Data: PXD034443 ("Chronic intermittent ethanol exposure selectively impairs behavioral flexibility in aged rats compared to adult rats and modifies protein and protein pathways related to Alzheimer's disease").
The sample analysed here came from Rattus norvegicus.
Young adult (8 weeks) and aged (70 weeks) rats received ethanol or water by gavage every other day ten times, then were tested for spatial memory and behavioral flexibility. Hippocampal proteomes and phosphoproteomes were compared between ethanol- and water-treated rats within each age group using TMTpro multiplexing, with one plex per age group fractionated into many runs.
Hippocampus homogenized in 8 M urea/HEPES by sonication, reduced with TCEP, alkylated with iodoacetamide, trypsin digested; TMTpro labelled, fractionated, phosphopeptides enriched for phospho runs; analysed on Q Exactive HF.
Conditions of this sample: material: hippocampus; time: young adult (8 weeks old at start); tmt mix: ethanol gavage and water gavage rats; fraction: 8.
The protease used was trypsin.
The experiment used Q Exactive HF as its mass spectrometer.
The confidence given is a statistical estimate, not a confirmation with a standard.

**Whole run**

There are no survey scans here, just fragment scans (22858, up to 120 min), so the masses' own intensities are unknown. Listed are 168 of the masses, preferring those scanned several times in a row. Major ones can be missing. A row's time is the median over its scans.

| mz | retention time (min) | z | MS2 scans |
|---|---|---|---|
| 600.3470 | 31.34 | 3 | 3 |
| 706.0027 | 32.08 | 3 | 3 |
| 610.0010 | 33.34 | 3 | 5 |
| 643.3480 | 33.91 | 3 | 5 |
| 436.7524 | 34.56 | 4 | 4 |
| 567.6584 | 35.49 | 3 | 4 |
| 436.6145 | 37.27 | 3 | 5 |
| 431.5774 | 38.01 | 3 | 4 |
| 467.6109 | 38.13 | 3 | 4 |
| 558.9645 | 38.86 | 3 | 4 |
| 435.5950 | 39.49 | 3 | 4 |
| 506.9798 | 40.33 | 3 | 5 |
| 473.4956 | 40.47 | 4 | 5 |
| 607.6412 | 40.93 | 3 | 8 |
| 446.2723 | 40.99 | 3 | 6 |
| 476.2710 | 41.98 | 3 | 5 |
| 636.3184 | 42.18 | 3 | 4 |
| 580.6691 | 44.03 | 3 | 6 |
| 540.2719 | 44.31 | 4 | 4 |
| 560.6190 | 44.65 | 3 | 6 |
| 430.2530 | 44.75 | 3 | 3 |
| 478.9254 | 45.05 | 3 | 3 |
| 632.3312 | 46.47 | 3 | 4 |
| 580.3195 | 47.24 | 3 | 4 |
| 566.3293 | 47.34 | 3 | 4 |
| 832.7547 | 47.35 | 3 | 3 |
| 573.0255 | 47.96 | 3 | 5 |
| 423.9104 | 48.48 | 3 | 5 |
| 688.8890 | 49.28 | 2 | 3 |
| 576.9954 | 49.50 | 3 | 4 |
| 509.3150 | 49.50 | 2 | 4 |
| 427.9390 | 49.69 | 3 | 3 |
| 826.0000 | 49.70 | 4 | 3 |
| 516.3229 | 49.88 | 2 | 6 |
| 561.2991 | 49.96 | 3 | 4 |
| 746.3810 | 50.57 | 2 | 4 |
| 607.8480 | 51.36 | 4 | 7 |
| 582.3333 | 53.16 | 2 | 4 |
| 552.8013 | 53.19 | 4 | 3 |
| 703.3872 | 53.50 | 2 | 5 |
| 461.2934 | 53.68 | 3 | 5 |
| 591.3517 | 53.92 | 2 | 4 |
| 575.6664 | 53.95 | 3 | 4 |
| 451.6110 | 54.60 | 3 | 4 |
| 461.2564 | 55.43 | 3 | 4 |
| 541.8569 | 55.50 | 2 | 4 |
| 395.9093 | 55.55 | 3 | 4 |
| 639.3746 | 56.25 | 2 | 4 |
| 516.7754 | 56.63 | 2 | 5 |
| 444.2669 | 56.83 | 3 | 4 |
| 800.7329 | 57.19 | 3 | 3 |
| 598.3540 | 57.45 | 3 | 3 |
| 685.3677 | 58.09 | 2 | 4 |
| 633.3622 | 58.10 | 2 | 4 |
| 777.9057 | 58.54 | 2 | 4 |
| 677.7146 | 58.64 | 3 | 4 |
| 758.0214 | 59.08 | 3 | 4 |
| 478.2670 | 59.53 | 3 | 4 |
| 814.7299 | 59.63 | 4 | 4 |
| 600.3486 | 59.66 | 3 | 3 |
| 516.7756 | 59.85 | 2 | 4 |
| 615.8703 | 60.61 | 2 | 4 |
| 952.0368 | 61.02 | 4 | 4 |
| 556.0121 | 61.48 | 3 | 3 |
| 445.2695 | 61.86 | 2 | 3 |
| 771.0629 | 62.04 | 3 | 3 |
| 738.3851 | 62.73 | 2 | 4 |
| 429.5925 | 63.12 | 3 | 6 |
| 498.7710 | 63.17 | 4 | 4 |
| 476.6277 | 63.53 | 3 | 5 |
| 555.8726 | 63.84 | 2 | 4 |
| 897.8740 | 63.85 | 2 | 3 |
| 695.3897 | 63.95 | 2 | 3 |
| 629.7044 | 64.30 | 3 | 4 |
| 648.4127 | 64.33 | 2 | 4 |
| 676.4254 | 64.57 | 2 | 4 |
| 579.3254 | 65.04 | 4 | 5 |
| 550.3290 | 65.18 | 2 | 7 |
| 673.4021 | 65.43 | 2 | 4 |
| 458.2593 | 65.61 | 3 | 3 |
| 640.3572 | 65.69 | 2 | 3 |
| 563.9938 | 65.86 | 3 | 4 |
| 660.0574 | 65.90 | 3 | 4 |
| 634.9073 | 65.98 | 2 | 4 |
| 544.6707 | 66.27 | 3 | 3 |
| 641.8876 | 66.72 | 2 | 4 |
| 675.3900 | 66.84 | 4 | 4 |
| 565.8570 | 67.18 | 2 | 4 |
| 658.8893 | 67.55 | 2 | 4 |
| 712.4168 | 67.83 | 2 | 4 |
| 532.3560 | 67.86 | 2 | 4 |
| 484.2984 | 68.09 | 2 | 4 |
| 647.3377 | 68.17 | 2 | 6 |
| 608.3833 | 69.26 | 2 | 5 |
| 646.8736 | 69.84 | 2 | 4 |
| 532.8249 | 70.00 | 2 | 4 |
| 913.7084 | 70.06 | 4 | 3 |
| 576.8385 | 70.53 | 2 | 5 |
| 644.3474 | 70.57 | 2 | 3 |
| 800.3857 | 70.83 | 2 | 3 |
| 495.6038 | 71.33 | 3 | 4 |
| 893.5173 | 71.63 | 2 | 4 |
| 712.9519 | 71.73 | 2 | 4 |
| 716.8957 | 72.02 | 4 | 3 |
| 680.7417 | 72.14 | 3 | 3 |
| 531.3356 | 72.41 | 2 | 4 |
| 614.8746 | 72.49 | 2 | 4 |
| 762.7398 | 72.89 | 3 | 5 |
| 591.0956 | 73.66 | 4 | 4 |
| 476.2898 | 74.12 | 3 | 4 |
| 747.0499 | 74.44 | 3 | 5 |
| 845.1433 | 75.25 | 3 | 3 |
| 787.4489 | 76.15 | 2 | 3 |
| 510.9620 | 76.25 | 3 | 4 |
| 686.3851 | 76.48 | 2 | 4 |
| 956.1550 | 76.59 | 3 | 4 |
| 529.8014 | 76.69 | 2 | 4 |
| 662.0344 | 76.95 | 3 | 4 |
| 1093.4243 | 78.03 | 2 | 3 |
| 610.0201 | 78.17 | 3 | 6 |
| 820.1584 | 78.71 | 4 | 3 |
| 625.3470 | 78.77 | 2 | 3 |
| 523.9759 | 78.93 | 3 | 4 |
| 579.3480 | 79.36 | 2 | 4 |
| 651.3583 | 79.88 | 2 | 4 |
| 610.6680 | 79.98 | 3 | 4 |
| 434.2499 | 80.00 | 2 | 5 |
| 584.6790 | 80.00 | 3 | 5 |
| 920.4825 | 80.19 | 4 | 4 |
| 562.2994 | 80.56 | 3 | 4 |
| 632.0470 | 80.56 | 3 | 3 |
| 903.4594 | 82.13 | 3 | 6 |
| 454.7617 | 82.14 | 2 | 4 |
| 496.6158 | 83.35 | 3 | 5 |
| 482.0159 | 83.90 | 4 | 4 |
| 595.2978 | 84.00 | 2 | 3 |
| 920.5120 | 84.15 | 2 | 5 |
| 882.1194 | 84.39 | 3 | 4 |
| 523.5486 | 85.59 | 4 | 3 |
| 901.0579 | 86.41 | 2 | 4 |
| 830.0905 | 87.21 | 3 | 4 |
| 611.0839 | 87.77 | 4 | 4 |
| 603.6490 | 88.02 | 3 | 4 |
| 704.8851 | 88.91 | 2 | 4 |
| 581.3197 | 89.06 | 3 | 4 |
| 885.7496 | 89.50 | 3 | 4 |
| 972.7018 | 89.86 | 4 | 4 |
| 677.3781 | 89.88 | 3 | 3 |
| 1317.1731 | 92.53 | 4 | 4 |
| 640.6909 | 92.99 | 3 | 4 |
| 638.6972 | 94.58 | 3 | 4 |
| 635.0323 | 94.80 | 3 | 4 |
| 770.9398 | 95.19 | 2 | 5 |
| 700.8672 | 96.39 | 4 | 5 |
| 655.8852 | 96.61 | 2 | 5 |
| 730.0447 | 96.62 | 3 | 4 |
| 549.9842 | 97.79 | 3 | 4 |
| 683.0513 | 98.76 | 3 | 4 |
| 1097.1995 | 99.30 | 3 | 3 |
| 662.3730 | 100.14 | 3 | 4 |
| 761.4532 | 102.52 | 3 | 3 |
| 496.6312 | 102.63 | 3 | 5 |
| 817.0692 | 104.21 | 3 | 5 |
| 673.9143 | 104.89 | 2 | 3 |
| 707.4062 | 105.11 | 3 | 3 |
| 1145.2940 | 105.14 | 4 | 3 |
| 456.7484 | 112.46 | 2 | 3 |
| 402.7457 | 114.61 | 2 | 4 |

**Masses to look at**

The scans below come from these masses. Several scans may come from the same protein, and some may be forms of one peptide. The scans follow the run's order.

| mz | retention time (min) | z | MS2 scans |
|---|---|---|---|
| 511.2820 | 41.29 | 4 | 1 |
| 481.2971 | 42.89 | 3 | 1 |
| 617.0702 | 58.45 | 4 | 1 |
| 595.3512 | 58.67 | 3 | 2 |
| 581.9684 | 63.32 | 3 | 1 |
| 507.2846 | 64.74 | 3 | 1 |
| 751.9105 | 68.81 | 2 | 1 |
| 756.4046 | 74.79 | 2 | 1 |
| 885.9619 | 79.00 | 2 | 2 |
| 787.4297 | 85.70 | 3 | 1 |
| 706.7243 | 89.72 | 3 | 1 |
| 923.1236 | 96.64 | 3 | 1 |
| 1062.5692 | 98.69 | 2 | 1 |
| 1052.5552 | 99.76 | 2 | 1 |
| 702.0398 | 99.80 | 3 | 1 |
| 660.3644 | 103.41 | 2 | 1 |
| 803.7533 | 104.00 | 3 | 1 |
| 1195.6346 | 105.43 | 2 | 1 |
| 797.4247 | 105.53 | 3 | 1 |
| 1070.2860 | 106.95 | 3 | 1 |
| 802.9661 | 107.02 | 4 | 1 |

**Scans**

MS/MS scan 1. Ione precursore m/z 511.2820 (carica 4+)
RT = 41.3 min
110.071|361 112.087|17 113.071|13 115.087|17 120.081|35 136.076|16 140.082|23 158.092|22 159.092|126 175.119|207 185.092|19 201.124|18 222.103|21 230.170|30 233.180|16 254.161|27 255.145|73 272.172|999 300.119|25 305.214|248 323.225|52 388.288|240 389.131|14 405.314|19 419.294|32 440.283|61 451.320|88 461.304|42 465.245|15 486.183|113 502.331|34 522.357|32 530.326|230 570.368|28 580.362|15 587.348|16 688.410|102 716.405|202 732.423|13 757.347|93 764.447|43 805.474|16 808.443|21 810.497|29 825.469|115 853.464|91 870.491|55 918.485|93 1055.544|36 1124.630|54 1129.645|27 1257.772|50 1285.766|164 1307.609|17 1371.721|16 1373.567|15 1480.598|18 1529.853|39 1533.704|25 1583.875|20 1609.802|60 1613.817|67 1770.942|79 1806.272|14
Sequences that fit:
1. (+304.21)-PQWHK(+304.21)PSDADPR	secure, 99%
Protein: Rap guanine nucleotide exchange factor 2 (Rapgef2, F1M386)
Marked peaks: 110.071 -> H immonium, 112.087 -> R-17 immonium, 158.092 -> y1-17, 159.092 -> W immonium, 175.119 -> y1, 185.092 -> PS internal, 254.161 -> y2-18, 255.145 -> y2-17, 272.172 -> y2, 300.119 -> PSD internal, 305.214 -> tag ion, 389.131 -> SDAD internal, 486.183 -> PSDAD internal, 502.331 -> a2, 530.326 -> b2, 570.368 -> HK(+304.21) internal, 688.410 -> a3, 716.405 -> b3, 732.423 -> K(+304.21)PSD internal, 757.347 -> y7, 825.469 -> a4, 853.464 -> b4, 1257.772 -> a5, 1285.766 -> b5, 1770.942 -> b10

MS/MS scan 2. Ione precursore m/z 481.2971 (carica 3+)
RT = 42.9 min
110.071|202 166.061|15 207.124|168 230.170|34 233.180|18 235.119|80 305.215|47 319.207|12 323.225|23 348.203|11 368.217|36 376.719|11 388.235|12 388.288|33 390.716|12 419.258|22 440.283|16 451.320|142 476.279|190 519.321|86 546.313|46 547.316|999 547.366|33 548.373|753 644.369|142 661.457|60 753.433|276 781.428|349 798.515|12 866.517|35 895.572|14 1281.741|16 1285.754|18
Sequences that fit:
1. (+304.21)-NGAPHLPK(+304.21)	secure, 99%
Protein: Rap guanine nucleotide exchange factor 2 (Rapgef2, F1M386)
Marked peaks: 110.071 -> H immonium, 207.124 -> PH-28 internal, 235.119 -> PH internal, 305.215 -> tag ion, 348.203 -> PHL internal, 419.258 -> b1, 451.320 -> y1, 476.279 -> b2, 519.321 -> a3, 547.316 -> b3, 548.373 -> y2, 644.369 -> b4, 661.457 -> y3, 753.433 -> a5, 781.428 -> b5, 798.515 -> y4, 895.572 -> y5

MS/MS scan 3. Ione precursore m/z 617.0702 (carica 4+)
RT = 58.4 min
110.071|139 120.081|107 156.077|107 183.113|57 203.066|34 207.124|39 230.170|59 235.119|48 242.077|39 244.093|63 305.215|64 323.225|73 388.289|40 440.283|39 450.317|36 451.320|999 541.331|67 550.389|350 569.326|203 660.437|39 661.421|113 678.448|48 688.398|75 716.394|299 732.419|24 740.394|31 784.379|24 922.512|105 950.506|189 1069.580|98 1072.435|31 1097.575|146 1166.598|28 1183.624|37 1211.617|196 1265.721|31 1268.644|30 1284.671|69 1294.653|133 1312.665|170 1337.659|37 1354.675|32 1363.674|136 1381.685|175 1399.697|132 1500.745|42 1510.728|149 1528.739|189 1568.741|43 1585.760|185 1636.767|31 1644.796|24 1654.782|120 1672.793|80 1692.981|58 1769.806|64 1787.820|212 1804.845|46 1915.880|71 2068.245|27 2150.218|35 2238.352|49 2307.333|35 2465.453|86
Sequences that fit:
1. (+304.21)-TYFPHFNTSEGSDQVK(+304.21)	secure, 99%
Protein: a variant or close relative of Hemoglobin subunit alpha-1/2 (Hba1, P01946)
Marked peaks: 110.071 -> H immonium, 120.081 -> F immonium, 203.066 -> SD internal, 207.124 -> PH-28 internal, 235.119 -> PH internal, 244.093 -> DQ internal, 305.215 -> tag ion, 451.320 -> y1, 541.331 -> a2, 550.389 -> y2, 569.326 -> b2, 660.437 -> y3-18, 661.421 -> y3-17, 678.448 -> y3, 688.398 -> a3, 716.394 -> b3, 784.379 -> b11-18(2+), 922.512 -> a5, 950.506 -> b5, 1069.580 -> a6, 1097.575 -> b6, 1183.624 -> a7, 1211.617 -> b7, 1284.671 -> a8, 1294.653 -> b8-18, 1312.665 -> b8, 1381.685 -> b9-18, 1399.697 -> b9, 1500.745 -> a10, 1510.728 -> b10-18, 1528.739 -> b10, 1568.741 -> b11-17, 1585.760 -> b11, 1644.796 -> a12, 1654.782 -> b12-18, 1672.793 -> b12, 1769.806 -> b13-18, 1787.820 -> b13, 1915.880 -> b14

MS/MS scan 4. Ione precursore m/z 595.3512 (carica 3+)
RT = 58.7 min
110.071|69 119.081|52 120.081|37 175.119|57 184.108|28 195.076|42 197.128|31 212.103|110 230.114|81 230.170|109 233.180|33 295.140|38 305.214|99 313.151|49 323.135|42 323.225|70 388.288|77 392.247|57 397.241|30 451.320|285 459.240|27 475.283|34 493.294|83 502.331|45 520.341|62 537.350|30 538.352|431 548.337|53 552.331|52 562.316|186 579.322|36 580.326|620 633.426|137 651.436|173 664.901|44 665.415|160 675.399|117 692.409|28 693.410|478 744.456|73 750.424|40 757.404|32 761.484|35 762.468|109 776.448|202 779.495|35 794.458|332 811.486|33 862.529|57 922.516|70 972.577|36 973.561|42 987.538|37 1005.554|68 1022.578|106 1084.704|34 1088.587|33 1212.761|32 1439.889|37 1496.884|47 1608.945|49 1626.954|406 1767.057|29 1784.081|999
Sequences that fit: not identified

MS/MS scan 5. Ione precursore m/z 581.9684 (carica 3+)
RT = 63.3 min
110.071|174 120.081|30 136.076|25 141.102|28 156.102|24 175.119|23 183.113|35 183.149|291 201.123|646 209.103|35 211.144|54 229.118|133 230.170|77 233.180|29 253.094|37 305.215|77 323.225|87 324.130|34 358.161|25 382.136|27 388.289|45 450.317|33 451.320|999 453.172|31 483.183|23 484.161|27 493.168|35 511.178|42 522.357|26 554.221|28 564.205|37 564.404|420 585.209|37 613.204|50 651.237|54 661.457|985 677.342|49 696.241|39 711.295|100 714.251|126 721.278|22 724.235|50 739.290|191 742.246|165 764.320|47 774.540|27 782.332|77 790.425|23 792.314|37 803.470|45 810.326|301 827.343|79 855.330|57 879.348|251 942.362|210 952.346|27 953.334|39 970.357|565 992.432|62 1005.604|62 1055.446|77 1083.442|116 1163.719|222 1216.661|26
Sequences that fit:
1. DLEEDHAC(+57.02)IPIK(+304.21)	secure, 99%
Protein: Elongation factor 2 (Eef2, P05197)
Marked peaks: 110.071 -> H immonium, 183.149 -> IP-28 internal, 201.123 -> a2, 209.103 -> HA internal, 211.144 -> IP internal, 229.118 -> b2, 253.094 -> DH internal, 305.215 -> tag ion, 324.130 -> DHA internal, 358.161 -> b3, 382.136 -> EDH internal, 451.320 -> y1, 453.172 -> EDHA internal, 484.161 -> DHAC(+57.02) internal, 511.178 -> EEDH internal, 564.404 -> y2, 661.457 -> y3, 711.295 -> a6, 721.278 -> b6-18, 739.290 -> b6, 774.540 -> y4, 782.332 -> a7, 792.314 -> b7-18, 810.326 -> b7, 942.362 -> a8, 952.346 -> b8-18, 970.357 -> b8, 1005.604 -> y6, 1055.446 -> a9, 1083.442 -> b9

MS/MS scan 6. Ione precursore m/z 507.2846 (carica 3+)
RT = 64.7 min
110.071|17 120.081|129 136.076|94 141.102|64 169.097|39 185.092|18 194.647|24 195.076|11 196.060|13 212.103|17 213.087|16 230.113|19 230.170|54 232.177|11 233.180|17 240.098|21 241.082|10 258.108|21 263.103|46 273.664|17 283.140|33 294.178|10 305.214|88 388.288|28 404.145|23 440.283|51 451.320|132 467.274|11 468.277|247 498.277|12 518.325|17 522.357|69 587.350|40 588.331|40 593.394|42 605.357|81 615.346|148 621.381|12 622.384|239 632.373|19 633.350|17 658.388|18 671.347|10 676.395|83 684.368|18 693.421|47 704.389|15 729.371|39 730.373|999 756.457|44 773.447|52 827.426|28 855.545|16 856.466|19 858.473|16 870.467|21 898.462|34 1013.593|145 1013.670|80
Sequences that fit:
1. (+304.21)-YFDPANGK(+304.21)	secure, 99%
Protein: Elongation factor 2 (Eef2, P05197)
Marked peaks: 120.081 -> F immonium, 136.076 -> Y immonium, 141.102 -> PA-28 internal, 169.097 -> PA internal, 185.092 -> DP-28 internal, 213.087 -> DP internal, 263.103 -> FD internal, 283.140 -> PAN internal, 305.214 -> tag ion, 440.283 -> a1, 451.320 -> y1, 468.277 -> b1, 587.350 -> a2, 605.357 -> y3-17, 615.346 -> b2, 622.384 -> y3, 676.395 -> y4-17, 693.421 -> y4, 730.373 -> b3, 773.447 -> y5-17, 827.426 -> b4, 870.467 -> a5, 898.462 -> b5

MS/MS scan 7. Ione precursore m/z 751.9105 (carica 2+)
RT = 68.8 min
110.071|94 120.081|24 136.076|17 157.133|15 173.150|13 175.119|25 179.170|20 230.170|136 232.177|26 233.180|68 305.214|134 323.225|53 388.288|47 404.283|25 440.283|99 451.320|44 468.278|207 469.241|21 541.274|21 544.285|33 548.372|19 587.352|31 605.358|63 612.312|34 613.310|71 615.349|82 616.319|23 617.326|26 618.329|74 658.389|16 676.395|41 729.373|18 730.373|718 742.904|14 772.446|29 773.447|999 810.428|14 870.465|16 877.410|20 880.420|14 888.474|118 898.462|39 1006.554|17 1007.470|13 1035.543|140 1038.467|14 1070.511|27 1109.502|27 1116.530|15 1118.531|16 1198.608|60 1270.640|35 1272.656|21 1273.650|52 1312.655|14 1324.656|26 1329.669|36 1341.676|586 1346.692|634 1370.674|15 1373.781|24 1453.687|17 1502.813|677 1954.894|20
Against scan 6, the neutral mass is about 17.03 Da lighter. Recurring here: scan 6's b1, b2, b3, b5 and y1. Shifted by that mass: scan 6's y3 to 605.358, y4 to 676.395.
Sequences that fit:
1. (+304.21)-YFDPAN(-17.03)GK(+304.21)	favoured, 75%
Protein: Elongation factor 2 (Eef2, P05197), if the peptide is right
Marked peaks: 120.081 -> F immonium, 136.076 -> Y immonium, 305.214 -> tag ion, 440.283 -> a1, 451.320 -> y1, 468.278 -> b1, 587.352 -> a2, 605.358 -> y3, 615.349 -> b2, 658.389 -> y4-18, 676.395 -> y4, 730.373 -> b3, 742.904 -> precursor-18(2+), 773.447 -> y5, 870.465 -> y6-18, 888.474 -> y6, 898.462 -> b5, 1035.543 -> y7, 1502.813 -> precursor

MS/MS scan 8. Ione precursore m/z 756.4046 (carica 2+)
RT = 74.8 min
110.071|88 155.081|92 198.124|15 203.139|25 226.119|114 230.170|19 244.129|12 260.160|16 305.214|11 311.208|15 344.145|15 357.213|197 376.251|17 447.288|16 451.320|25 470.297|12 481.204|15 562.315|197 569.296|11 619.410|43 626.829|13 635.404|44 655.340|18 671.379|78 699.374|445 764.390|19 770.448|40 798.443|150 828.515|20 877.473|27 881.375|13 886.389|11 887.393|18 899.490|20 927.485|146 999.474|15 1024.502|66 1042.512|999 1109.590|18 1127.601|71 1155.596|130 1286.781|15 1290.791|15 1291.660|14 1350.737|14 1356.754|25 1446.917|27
Sequences that fit:
1. (+304.21)-AADHVEDLPGAL	secure, 99%
Protein: Hemoglobin subunit alpha-1/2 (Hba1, P01946) (or a close relative)
Marked peaks: 110.071 -> H immonium, 155.081 -> PG internal, 203.139 -> y2, 226.119 -> PGA internal, 260.160 -> y3, 305.214 -> tag ion, 344.145 -> VED internal, 357.213 -> y4, 376.251 -> b1, 447.288 -> b2, 470.297 -> y5, 481.204 -> DHVE internal, 562.315 -> b3, 569.296 -> b8-18(2+), 626.829 -> b9(2+), 655.340 -> b10(2+), 671.379 -> a4, 699.374 -> b4, 770.448 -> a5, 798.443 -> b5, 899.490 -> a6, 927.485 -> b6, 1024.502 -> b7-18, 1042.512 -> b7, 1127.601 -> a8, 1155.596 -> b8, 1291.660 -> b10-18

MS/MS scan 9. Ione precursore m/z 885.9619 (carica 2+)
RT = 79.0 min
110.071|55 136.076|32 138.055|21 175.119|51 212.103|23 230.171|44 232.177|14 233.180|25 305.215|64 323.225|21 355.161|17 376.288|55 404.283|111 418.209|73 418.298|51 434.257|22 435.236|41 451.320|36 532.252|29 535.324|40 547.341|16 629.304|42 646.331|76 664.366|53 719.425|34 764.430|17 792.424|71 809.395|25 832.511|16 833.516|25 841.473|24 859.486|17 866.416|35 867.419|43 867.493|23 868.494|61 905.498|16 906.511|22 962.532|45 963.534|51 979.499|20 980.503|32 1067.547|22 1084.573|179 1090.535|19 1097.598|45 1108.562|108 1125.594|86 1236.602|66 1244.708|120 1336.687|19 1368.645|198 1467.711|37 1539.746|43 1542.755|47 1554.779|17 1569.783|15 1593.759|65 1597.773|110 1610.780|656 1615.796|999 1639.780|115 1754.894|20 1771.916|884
Sequences that fit:
1. (+304.21)-VMEQLGYPNPYR	secure, 99%
Protein: Ferrochelatase (Fech, A0A8I6GEM4)
Marked peaks: 136.076 -> Y immonium, 175.119 -> y1, 305.215 -> tag ion, 376.288 -> a1, 404.283 -> b1, 418.209 -> y3-17, 435.236 -> y3, 532.252 -> y4-17, 535.324 -> b2, 629.304 -> y5-17, 646.331 -> y5, 664.366 -> b3, 764.430 -> a4, 792.424 -> b4, 809.395 -> y6, 866.416 -> y7, 962.532 -> b6, 963.534 -> b6 isotope, 979.499 -> y8, 1090.535 -> y9-17, 1097.598 -> a7, 1108.562 -> b7-17, 1125.594 -> b7, 1236.602 -> y10, 1336.687 -> b9

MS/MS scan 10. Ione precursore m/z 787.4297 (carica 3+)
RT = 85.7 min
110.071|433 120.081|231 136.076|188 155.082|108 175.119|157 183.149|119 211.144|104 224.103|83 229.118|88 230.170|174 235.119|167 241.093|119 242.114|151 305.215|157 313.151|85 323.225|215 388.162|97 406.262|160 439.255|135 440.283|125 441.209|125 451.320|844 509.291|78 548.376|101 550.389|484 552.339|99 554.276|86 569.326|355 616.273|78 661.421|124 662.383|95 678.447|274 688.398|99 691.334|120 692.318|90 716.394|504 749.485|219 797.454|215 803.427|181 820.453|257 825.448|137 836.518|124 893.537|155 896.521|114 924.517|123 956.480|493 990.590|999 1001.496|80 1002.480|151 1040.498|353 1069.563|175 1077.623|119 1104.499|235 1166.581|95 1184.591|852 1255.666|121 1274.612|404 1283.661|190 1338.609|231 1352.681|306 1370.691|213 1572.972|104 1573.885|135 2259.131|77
Sequences that fit:
1. (+304.21)-TYFSH(+15.99)IDVSPGSAQVK(+304.21)	probable, 90%
Protein: Hemoglobin subunit alpha-1/2 (Hba1, P01946) (or a close relative)
Marked peaks: 110.071 -> H immonium, 120.081 -> F immonium, 136.076 -> Y immonium, 155.082 -> PG internal, 224.103 -> SPG-18 internal, 229.118 -> ID internal, 241.093 -> SH(+15.99) internal, 242.114 -> SPG internal, 305.215 -> tag ion, 313.151 -> PGSA internal, 388.162 -> FSH(+15.99) internal, 406.262 -> b1, 441.209 -> PGSAQ internal, 451.320 -> y1, 550.389 -> y2, 569.326 -> b2, 661.421 -> y3-17, 678.447 -> y3, 688.398 -> a3, 716.394 -> b3, 749.485 -> y4, 803.427 -> b4, 836.518 -> y5, 893.537 -> y6, 956.480 -> b5, 990.590 -> y7, 1069.563 -> b6, 1077.623 -> y8, 1166.581 -> b7-18, 1184.591 -> b7, 1255.666 -> a8, 1283.661 -> b8, 1352.681 -> b9-18, 1370.691 -> b9

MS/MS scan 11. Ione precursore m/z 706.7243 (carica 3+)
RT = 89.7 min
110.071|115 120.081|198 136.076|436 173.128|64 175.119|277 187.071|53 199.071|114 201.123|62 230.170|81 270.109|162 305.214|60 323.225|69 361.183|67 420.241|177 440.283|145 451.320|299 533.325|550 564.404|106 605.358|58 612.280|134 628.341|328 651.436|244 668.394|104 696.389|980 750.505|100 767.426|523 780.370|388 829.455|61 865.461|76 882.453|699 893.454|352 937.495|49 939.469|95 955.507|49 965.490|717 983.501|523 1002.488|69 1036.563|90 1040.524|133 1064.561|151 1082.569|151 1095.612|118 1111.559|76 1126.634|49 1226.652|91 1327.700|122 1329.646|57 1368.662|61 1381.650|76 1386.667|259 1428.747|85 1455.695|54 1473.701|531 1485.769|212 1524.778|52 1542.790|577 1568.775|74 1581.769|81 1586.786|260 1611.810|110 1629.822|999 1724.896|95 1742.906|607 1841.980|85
Sequences that fit:
1. (+304.21)-M(+15.99)C(+57.02)PAIFAQEVSLK(+304.21)	secure, 99%
Protein: Phosphatidylinositol-specific phospholipase C, X domain containing 3 (Plcxd3, D4A1H2)
Marked peaks: 120.081 -> F immonium, 305.214 -> tag ion, 451.320 -> y1, 564.404 -> y2, 612.280 -> b2, 651.436 -> y3, 750.505 -> y4, 780.370 -> b4, 829.455 -> b5-64, 865.461 -> a5, 893.454 -> b5, 1040.524 -> b6, 1111.559 -> b7, 1368.662 -> b9

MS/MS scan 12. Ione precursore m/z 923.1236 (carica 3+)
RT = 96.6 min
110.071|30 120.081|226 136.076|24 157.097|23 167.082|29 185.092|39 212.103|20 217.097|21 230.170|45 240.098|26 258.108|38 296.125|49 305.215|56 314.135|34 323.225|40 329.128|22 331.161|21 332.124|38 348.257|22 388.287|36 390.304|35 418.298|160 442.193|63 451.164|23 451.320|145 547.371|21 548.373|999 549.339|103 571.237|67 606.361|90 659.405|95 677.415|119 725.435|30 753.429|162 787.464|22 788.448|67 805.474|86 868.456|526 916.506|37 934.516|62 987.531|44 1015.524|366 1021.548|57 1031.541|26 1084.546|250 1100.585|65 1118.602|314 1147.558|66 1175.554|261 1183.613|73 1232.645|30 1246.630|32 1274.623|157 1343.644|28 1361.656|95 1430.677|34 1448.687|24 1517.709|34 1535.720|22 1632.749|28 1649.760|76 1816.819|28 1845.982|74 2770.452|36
Sequences that fit:
1. (+304.21)-IMGFDFC(+57.02)VSSSNPSEQEPK(+304.21)	secure, 99%
Protein: SCY1-like protein 2 (Scyl2, A0A0G2JVC2)
Marked peaks: 120.081 -> F immonium, 157.097 -> PS-28 internal, 167.082 -> PS-18 internal, 185.092 -> PS internal, 212.103 -> NP internal, 240.098 -> EQ-18 internal, 258.108 -> EQ internal, 296.125 -> PSE-18 internal, 305.215 -> tag ion, 314.135 -> PSE internal, 390.304 -> a1, 418.298 -> b1, 442.193 -> PSEQ internal, 451.164 -> MGFD internal, 451.320 -> y1, 548.373 -> y2, 549.339 -> b2, 571.237 -> PSEQE internal, 606.361 -> b3, 659.405 -> y3-18, 677.415 -> y3, 725.435 -> a4, 753.429 -> b4, 787.464 -> y4-18, 788.448 -> y4-17, 805.474 -> y4, 868.456 -> b5, 916.506 -> y5-18, 934.516 -> y5, 987.531 -> a6, 1015.524 -> b6, 1021.548 -> y6, 1100.585 -> y7-18, 1118.602 -> y7, 1147.558 -> a7, 1175.554 -> b7, 1232.645 -> y8, 1246.630 -> a8, 1274.623 -> b8, 1343.644 -> b9-18, 1361.656 -> b9, 1430.677 -> b10-18, 1448.687 -> b10, 1517.709 -> b11-18, 1535.720 -> b11, 1632.749 -> b12-17, 1649.760 -> b12, 1816.819 -> b14-17

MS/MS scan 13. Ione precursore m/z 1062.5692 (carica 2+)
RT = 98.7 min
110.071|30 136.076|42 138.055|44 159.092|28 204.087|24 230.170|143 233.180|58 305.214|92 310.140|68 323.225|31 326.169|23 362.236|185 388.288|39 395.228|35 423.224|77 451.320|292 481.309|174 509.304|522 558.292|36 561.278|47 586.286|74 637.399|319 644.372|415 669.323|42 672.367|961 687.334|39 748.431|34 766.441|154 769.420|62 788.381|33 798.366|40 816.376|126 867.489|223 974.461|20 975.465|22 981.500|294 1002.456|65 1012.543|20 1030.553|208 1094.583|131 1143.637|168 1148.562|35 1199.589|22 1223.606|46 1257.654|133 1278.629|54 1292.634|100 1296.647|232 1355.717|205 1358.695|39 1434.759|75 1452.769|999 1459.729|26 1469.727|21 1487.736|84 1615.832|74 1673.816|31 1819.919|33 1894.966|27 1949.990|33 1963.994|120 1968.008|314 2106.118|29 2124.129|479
Sequences that fit:
1. (+304.21)-GFYPPDIYTEWK(+304.21)	secure, 99%
Protein: Ig gamma-2A chain C region (Igg-2a, P20760)
Marked peaks: 136.076 -> Y immonium, 159.092 -> W immonium, 305.214 -> tag ion, 310.140 -> PPD internal, 326.169 -> PDI internal, 362.236 -> b1, 423.224 -> PPDI internal, 451.320 -> y1, 481.309 -> a2, 509.304 -> b2, 586.286 -> PPDIY internal, 637.399 -> y2, 644.372 -> a3, 672.367 -> b3, 687.334 -> PPDIYT internal, 748.431 -> y3-18, 766.441 -> y3, 769.420 -> b4, 867.489 -> y4, 981.500 -> b6, 1012.543 -> y5-18, 1030.553 -> y5, 1094.583 -> b7, 1143.637 -> y6, 1257.654 -> b8, 1355.717 -> y8, 1358.695 -> b9, 1434.759 -> y9-18, 1452.769 -> y9, 1469.727 -> b10-18, 1487.736 -> b10, 1615.832 -> y10, 1673.816 -> b11, 2124.129 -> precursor

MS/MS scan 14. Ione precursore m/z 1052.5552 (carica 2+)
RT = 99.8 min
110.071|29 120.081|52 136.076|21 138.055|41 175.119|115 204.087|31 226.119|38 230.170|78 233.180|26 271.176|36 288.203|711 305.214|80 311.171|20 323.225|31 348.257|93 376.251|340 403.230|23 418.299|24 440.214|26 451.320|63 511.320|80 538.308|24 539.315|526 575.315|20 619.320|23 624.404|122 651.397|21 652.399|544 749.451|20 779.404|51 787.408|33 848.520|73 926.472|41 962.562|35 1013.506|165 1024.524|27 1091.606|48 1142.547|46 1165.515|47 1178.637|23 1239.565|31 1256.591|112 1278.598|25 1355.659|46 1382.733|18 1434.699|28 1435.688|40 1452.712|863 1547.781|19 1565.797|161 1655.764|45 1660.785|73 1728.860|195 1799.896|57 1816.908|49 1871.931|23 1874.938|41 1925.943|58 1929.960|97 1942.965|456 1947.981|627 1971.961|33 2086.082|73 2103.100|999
Sequences that fit:
1. (+304.21)-AYLPVNESFGFTADLR	secure, 99%
Protein: Elongation factor 2 (Eef2, P05197)
Marked peaks: 120.081 -> F immonium, 136.076 -> Y immonium, 175.119 -> y1, 271.176 -> y2-17, 288.203 -> y2, 305.214 -> tag ion, 311.171 -> PVN internal, 348.257 -> a1, 376.251 -> b1, 403.230 -> y3, 440.214 -> PVNE internal, 511.320 -> a2, 539.315 -> b2, 575.315 -> y5, 624.404 -> a3, 652.399 -> b3, 749.451 -> b4, 779.404 -> y7, 848.520 -> b5, 926.472 -> y8, 962.562 -> b6, 1013.506 -> y9, 1091.606 -> b7, 1142.547 -> y10, 1178.637 -> b8, 1239.565 -> y11-17, 1256.591 -> y11, 1355.659 -> y12, 1382.733 -> b10, 1434.699 -> y13-18, 1435.688 -> y13-17, 1452.712 -> y13, 1547.781 -> y14-18, 1565.797 -> y14, 1728.860 -> y15, 1799.896 -> b14-17, 1816.908 -> b14

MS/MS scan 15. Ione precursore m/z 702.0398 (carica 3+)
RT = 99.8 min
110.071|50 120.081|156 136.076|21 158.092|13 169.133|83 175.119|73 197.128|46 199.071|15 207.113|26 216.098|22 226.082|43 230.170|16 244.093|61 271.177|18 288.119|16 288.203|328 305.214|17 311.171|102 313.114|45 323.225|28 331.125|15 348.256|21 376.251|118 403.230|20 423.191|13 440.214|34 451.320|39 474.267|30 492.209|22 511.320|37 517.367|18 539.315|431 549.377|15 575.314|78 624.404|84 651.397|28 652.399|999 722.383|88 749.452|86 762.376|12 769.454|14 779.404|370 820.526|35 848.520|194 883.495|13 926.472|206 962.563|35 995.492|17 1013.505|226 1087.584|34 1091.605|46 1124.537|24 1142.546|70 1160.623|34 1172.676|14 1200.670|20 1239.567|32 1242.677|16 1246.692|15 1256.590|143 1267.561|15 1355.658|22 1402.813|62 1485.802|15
Same neutral mass as scan 14, in a different charge state and at about the same time. Shared peaks include scan 14's y3, y5, y7, y8, y9, y10, y11 and y12.
Sequences that fit:
1. (+304.21)-AYLPVNESFGFTADLR	secure, 99%
Protein: Elongation factor 2 (Eef2, P05197)
Marked peaks: 120.081 -> F immonium, 136.076 -> Y immonium, 158.092 -> y1-17, 169.133 -> PV-28 internal, 175.119 -> y1, 197.128 -> PV internal, 216.098 -> NE-28 internal, 226.082 -> NE-18 internal, 244.093 -> NE internal, 271.177 -> y2-17, 288.119 -> TAD internal, 288.203 -> y2, 305.214 -> tag ion, 311.171 -> PVN internal, 313.114 -> NES-18 internal, 331.125 -> NES internal, 348.256 -> a1, 376.251 -> b1, 403.230 -> y3, 440.214 -> PVNE internal, 474.267 -> y4, 511.320 -> a2, 539.315 -> b2, 575.314 -> y5, 624.404 -> a3, 652.399 -> b3, 722.383 -> y6, 749.452 -> b4, 762.376 -> y7-17, 779.404 -> y7, 820.526 -> a5, 848.520 -> b5, 926.472 -> y8, 962.563 -> b6, 995.492 -> y9-18, 1013.505 -> y9, 1091.605 -> b7, 1124.537 -> y10-18, 1142.546 -> y10, 1160.623 -> b8-18, 1239.567 -> y11-17, 1256.590 -> y11, 1355.658 -> y12

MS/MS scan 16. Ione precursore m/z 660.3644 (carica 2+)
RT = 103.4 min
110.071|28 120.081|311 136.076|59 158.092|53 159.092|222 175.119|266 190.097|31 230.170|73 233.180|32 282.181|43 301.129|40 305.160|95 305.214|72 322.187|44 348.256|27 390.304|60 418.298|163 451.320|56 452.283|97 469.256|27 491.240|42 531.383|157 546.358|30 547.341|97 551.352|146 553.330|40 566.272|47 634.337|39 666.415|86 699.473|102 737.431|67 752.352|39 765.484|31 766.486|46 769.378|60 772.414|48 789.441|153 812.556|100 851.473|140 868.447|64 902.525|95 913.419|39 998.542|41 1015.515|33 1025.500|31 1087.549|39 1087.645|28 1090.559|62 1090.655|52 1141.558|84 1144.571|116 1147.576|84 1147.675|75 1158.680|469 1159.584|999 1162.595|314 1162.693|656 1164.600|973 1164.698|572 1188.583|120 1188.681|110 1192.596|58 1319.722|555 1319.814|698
Sequences that fit:
1. (+304.21)-FVWNFFR	secure, 99%
Protein: Solute carrier family 53 member 1 (Xpr1, A6ICY8)
Marked peaks: 120.081 -> F immonium, 158.092 -> y1-17, 159.092 -> W immonium, 175.119 -> y1, 305.160 -> y2-17, 305.214 -> tag ion, 322.187 -> y2, 452.283 -> b1, 469.256 -> y3, 551.352 -> b2, 566.272 -> y4-17, 737.431 -> b3, 752.352 -> y5-17, 769.378 -> y5, 851.473 -> b4, 868.447 -> y6, 998.542 -> b5, 1319.722 -> precursor
Likely also present: (+304.21)-IIPAIWFR [z=2] - 531.383 -> b2, 699.473 -> b4, 789.441 -> y6, 812.556 -> b5, 902.525 -> y7

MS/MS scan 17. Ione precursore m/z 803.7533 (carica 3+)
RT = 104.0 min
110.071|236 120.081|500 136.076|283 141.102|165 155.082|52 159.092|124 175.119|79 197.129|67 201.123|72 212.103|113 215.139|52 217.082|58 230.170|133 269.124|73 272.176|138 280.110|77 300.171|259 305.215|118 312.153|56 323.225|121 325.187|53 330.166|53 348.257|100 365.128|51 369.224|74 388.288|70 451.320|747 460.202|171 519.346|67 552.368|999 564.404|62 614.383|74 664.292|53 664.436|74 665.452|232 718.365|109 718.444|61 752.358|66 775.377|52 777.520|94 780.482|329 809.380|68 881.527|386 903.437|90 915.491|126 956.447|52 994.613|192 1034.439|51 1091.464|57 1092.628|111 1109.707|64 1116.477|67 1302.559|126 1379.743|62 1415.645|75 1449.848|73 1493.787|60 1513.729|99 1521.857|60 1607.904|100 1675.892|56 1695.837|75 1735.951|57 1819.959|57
Sequences that fit:
1. IWC(+57.02)FGPDGTGPNILTDITK(+304.21)	secure, 99%
Protein: Elongation factor 2 (Eef2, P05197)
Marked peaks: 120.081 -> F immonium, 155.082 -> GP internal, 159.092 -> W immonium, 197.129 -> LT-18 internal, 212.103 -> PN internal, 215.139 -> LT internal, 217.082 -> TD internal, 269.124 -> GPN internal, 272.176 -> a2, 300.171 -> b2, 305.215 -> tag ion, 312.153 -> LTD-18 internal, 325.187 -> PNI internal, 330.166 -> LTD internal, 365.128 -> C(+57.02)FG internal, 451.320 -> y1, 460.202 -> b3, 552.368 -> y2, 664.292 -> b5, 665.452 -> y3, 780.482 -> y4, 881.527 -> y5, 994.613 -> y6, 1034.439 -> b9, 1091.464 -> b10, 1302.559 -> b12, 1415.645 -> b13

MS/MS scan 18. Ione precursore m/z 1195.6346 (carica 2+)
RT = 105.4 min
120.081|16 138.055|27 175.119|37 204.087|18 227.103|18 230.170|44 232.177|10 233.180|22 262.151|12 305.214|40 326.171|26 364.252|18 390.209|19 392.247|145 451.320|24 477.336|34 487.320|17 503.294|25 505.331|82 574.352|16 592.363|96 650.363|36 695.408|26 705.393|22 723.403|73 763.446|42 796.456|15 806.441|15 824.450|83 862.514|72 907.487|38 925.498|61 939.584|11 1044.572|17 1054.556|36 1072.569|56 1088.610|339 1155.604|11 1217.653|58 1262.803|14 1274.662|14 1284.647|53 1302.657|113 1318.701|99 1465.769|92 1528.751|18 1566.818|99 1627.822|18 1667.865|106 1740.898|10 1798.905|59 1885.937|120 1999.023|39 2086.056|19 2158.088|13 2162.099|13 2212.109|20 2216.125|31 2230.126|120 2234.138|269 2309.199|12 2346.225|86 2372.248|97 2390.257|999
Sequences that fit:
1. (+304.21)-SISMTTFTEPEVLFLQSR	secure, 99%
Protein: ArfGAP with FG repeats 2 (Agfg2, A0A8I5ZV55)
Marked peaks: 120.081 -> F immonium, 175.119 -> y1, 227.103 -> EP internal, 262.151 -> y2, 305.214 -> tag ion, 326.171 -> PEV internal, 364.252 -> a1, 390.209 -> y3, 392.247 -> b1, 477.336 -> a2, 487.320 -> b2-18, 503.294 -> y4, 505.331 -> b2, 574.352 -> b3-18, 592.363 -> b3, 650.363 -> y5, 695.408 -> a4, 705.393 -> b4-18, 723.403 -> b4, 763.446 -> y6, 796.456 -> a5, 806.441 -> b5-18, 824.450 -> b5, 862.514 -> y7, 907.487 -> b6-18, 925.498 -> b6, 1044.572 -> a7, 1054.556 -> b7-18, 1072.569 -> b7, 1088.610 -> y9, 1155.604 -> b8-18, 1217.653 -> y10, 1274.662 -> a9, 1284.647 -> b9-18, 1302.657 -> b9, 1318.701 -> y11, 1465.769 -> y12, 1528.751 -> b11, 1566.818 -> y13, 1627.822 -> b12, 1667.865 -> y14, 1740.898 -> b13, 1798.905 -> y15, 1885.937 -> y16, 1999.023 -> y17, 2390.257 -> precursor

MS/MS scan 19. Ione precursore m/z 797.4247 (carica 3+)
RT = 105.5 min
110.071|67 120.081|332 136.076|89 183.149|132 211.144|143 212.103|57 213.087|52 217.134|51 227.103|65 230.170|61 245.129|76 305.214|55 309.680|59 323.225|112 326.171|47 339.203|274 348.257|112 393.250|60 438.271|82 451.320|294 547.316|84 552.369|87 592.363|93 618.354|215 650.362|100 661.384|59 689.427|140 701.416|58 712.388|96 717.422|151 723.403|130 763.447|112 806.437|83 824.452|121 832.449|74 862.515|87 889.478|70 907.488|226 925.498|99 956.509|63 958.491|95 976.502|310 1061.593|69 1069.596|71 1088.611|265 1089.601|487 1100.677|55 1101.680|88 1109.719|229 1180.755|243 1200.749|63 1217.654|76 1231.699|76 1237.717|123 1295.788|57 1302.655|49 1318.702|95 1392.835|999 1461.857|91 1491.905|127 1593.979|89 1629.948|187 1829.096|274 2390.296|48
The same neutral mass as scan 18, at another charge and at about the same time. The peaks in common include scan 18's b6, b9, y5, y6, y7, y9, y10 and y11.
Sequences that fit:
1. (+304.21)-SISMTTFTEPEVLFLQSR	secure, 99%
Protein: ArfGAP with FG repeats 2 (Agfg2, A0A8I5ZV55)
Marked peaks: 120.081 -> F immonium, 305.214 -> tag ion, 326.171 -> PEV internal, 592.363 -> b3, 650.362 -> y5, 723.403 -> b4, 763.447 -> y6, 806.437 -> b5-18, 824.452 -> b5, 862.515 -> y7, 907.488 -> b6-18, 925.498 -> b6, 1088.611 -> y9, 1217.654 -> y10, 1302.655 -> b9, 1318.702 -> y11

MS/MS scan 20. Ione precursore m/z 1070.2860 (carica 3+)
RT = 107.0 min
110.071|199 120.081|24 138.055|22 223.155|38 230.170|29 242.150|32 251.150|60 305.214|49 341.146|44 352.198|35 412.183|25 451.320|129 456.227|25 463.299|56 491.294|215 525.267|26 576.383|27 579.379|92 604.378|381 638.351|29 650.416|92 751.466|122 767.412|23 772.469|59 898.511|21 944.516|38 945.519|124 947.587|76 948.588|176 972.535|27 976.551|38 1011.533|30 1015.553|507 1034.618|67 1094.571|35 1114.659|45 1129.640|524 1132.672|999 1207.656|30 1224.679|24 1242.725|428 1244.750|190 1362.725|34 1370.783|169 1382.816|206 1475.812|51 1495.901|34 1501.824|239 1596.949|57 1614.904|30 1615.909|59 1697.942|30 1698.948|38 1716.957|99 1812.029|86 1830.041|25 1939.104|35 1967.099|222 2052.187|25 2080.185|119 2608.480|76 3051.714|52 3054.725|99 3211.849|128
Sequences that fit:
1. (+304.21)-WLPAGDALLQMITIHLPSPVTAQK(+304.21)	secure, 99%
Protein: Elongation factor 2 (Eef2, P05197)
Marked peaks: 110.071 -> H immonium, 305.214 -> tag ion, 341.146 -> PAGD internal, 352.198 -> TIH internal, 412.183 -> PAGDA internal, 451.320 -> y1, 463.299 -> a1, 491.294 -> b1, 525.267 -> PAGDAL internal, 576.383 -> a2, 579.379 -> y2, 604.378 -> b2, 650.416 -> y3, 751.466 -> y4, 772.469 -> b4, 944.516 -> b6, 947.587 -> y6, 1015.553 -> b7, 1034.618 -> y7, 1244.750 -> y9

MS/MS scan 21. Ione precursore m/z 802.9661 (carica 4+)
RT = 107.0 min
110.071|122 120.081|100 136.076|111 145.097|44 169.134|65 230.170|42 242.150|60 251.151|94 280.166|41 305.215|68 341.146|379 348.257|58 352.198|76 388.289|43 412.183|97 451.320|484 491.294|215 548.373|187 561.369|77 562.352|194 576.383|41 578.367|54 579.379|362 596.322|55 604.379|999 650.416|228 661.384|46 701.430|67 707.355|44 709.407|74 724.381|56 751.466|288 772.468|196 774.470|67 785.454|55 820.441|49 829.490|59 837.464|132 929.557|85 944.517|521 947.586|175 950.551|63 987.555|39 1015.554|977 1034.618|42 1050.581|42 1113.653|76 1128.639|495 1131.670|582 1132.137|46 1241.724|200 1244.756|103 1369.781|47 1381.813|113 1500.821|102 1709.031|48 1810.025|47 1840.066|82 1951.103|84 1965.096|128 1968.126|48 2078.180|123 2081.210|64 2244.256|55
The same neutral mass as scan 20, at another charge and at about the same time. Recurring here: scan 20's b7, y1, y2, y3, y4, y6, y7 and y9.
Sequences that fit:
1. (+304.21)-WLPAGDALLQMITIHLPSPVTAQK(+304.21)	secure, 99%
Protein: Elongation factor 2 (Eef2, P05197)
Marked peaks: 110.071 -> H immonium, 242.150 -> LQ internal, 251.151 -> IH internal, 305.215 -> tag ion, 341.146 -> PAGD internal, 352.198 -> TIH internal, 412.183 -> PAGDA internal, 451.320 -> y1, 491.294 -> b1, 561.369 -> y2-18, 562.352 -> y2-17, 576.383 -> a2, 579.379 -> y2, 604.379 -> b2, 650.416 -> y3, 701.430 -> b3, 751.466 -> y4, 772.468 -> b4, 829.490 -> b5, 944.517 -> b6, 947.586 -> y6, 987.555 -> a7, 1015.554 -> b7, 1034.618 -> y7, 1113.653 -> y8-18, 1128.639 -> b8, 1131.670 -> y8, 1241.724 -> b9, 1244.756 -> y9, 1369.781 -> b10, 1381.813 -> y10, 1500.821 -> b11, 1709.031 -> y13, 1810.025 -> b14-18, 1840.066 -> y14, 1951.103 -> y15-17, 1965.096 -> b15, 1968.126 -> y15, 2078.180 -> b16, 2081.210 -> y16, 2244.256 -> b18-18

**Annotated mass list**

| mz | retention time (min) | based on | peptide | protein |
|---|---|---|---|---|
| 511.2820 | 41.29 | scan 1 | (+304.21)-PQWHK(+304.21)PSDADPR | Rapgef2 |
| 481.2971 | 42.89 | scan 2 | (+304.21)-NGAPHLPK(+304.21) | Rapgef2 |
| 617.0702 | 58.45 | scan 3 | (+304.21)-TYFPHFNTSEGSDQVK(+304.21) | a variant or close relative of Hba1 |
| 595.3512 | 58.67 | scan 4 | unassigned | - |
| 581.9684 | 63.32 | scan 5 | DLEEDHAC(+57.02)IPIK(+304.21) | Eef2 |
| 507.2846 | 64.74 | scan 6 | (+304.21)-YFDPANGK(+304.21) | Eef2 |
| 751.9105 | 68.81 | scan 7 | (+304.21)-YFDPAN(-17.03)GK(+304.21) (uncertain) | Eef2, if the peptide is right |
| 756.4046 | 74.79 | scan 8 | (+304.21)-AADHVEDLPGAL | Hba1 (or a close relative) |
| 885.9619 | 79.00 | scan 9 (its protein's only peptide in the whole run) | (+304.21)-VMEQLGYPNPYR | Fech (rests on one peptide) |
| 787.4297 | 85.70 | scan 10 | (+304.21)-TYFSH(+15.99)IDVSPGSAQVK(+304.21) | Hba1 (or a close relative) |
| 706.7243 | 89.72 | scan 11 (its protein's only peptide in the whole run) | (+304.21)-M(+15.99)C(+57.02)PAIFAQEVSLK(+304.21) | Plcxd3 (rests on one peptide) |
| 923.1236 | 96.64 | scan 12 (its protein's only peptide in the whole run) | (+304.21)-IMGFDFC(+57.02)VSSSNPSEQEPK(+304.21) | Scyl2 (rests on one peptide) |
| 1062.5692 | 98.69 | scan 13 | (+304.21)-GFYPPDIYTEWK(+304.21) | Igg-2a |
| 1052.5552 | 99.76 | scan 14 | (+304.21)-AYLPVNESFGFTADLR | Eef2 |
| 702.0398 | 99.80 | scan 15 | (+304.21)-AYLPVNESFGFTADLR | Eef2 |
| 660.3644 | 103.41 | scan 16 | (+304.21)-FVWNFFR | Xpr1 |
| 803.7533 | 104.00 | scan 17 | IWC(+57.02)FGPDGTGPNILTDITK(+304.21) | Eef2 |
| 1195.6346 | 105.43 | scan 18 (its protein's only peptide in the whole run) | (+304.21)-SISMTTFTEPEVLFLQSR | Agfg2 (rests on one peptide) |
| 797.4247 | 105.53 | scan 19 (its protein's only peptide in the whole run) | (+304.21)-SISMTTFTEPEVLFLQSR | Agfg2 (rests on one peptide) |
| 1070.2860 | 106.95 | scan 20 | (+304.21)-WLPAGDALLQMITIHLPSPVTAQK(+304.21) | Eef2 |
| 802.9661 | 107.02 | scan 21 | (+304.21)-WLPAGDALLQMITIHLPSPVTAQK(+304.21) | Eef2 |

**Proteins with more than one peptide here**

- Scans 1 and 2: 2 peptides of Rap guanine nucleotide exchange factor 2 (Rapgef2, F1M386). These scans cover residues 483-490 and 1462-1473 of its 1496 residues.
- Scans 3, 8 and 10: 3 peptides of Hemoglobin subunit alpha-1/2 (Hba1, P01946) or of its close relatives.
- Scans 5, 6, 14, 15, 17, 20 and 21: 5 peptides of Elongation factor 2 (Eef2, P05197). These scans cover residues 265-272, 343-366, 560-571, 649-667 and 786-801 of its 858 residues. Scan 7 may belong here too.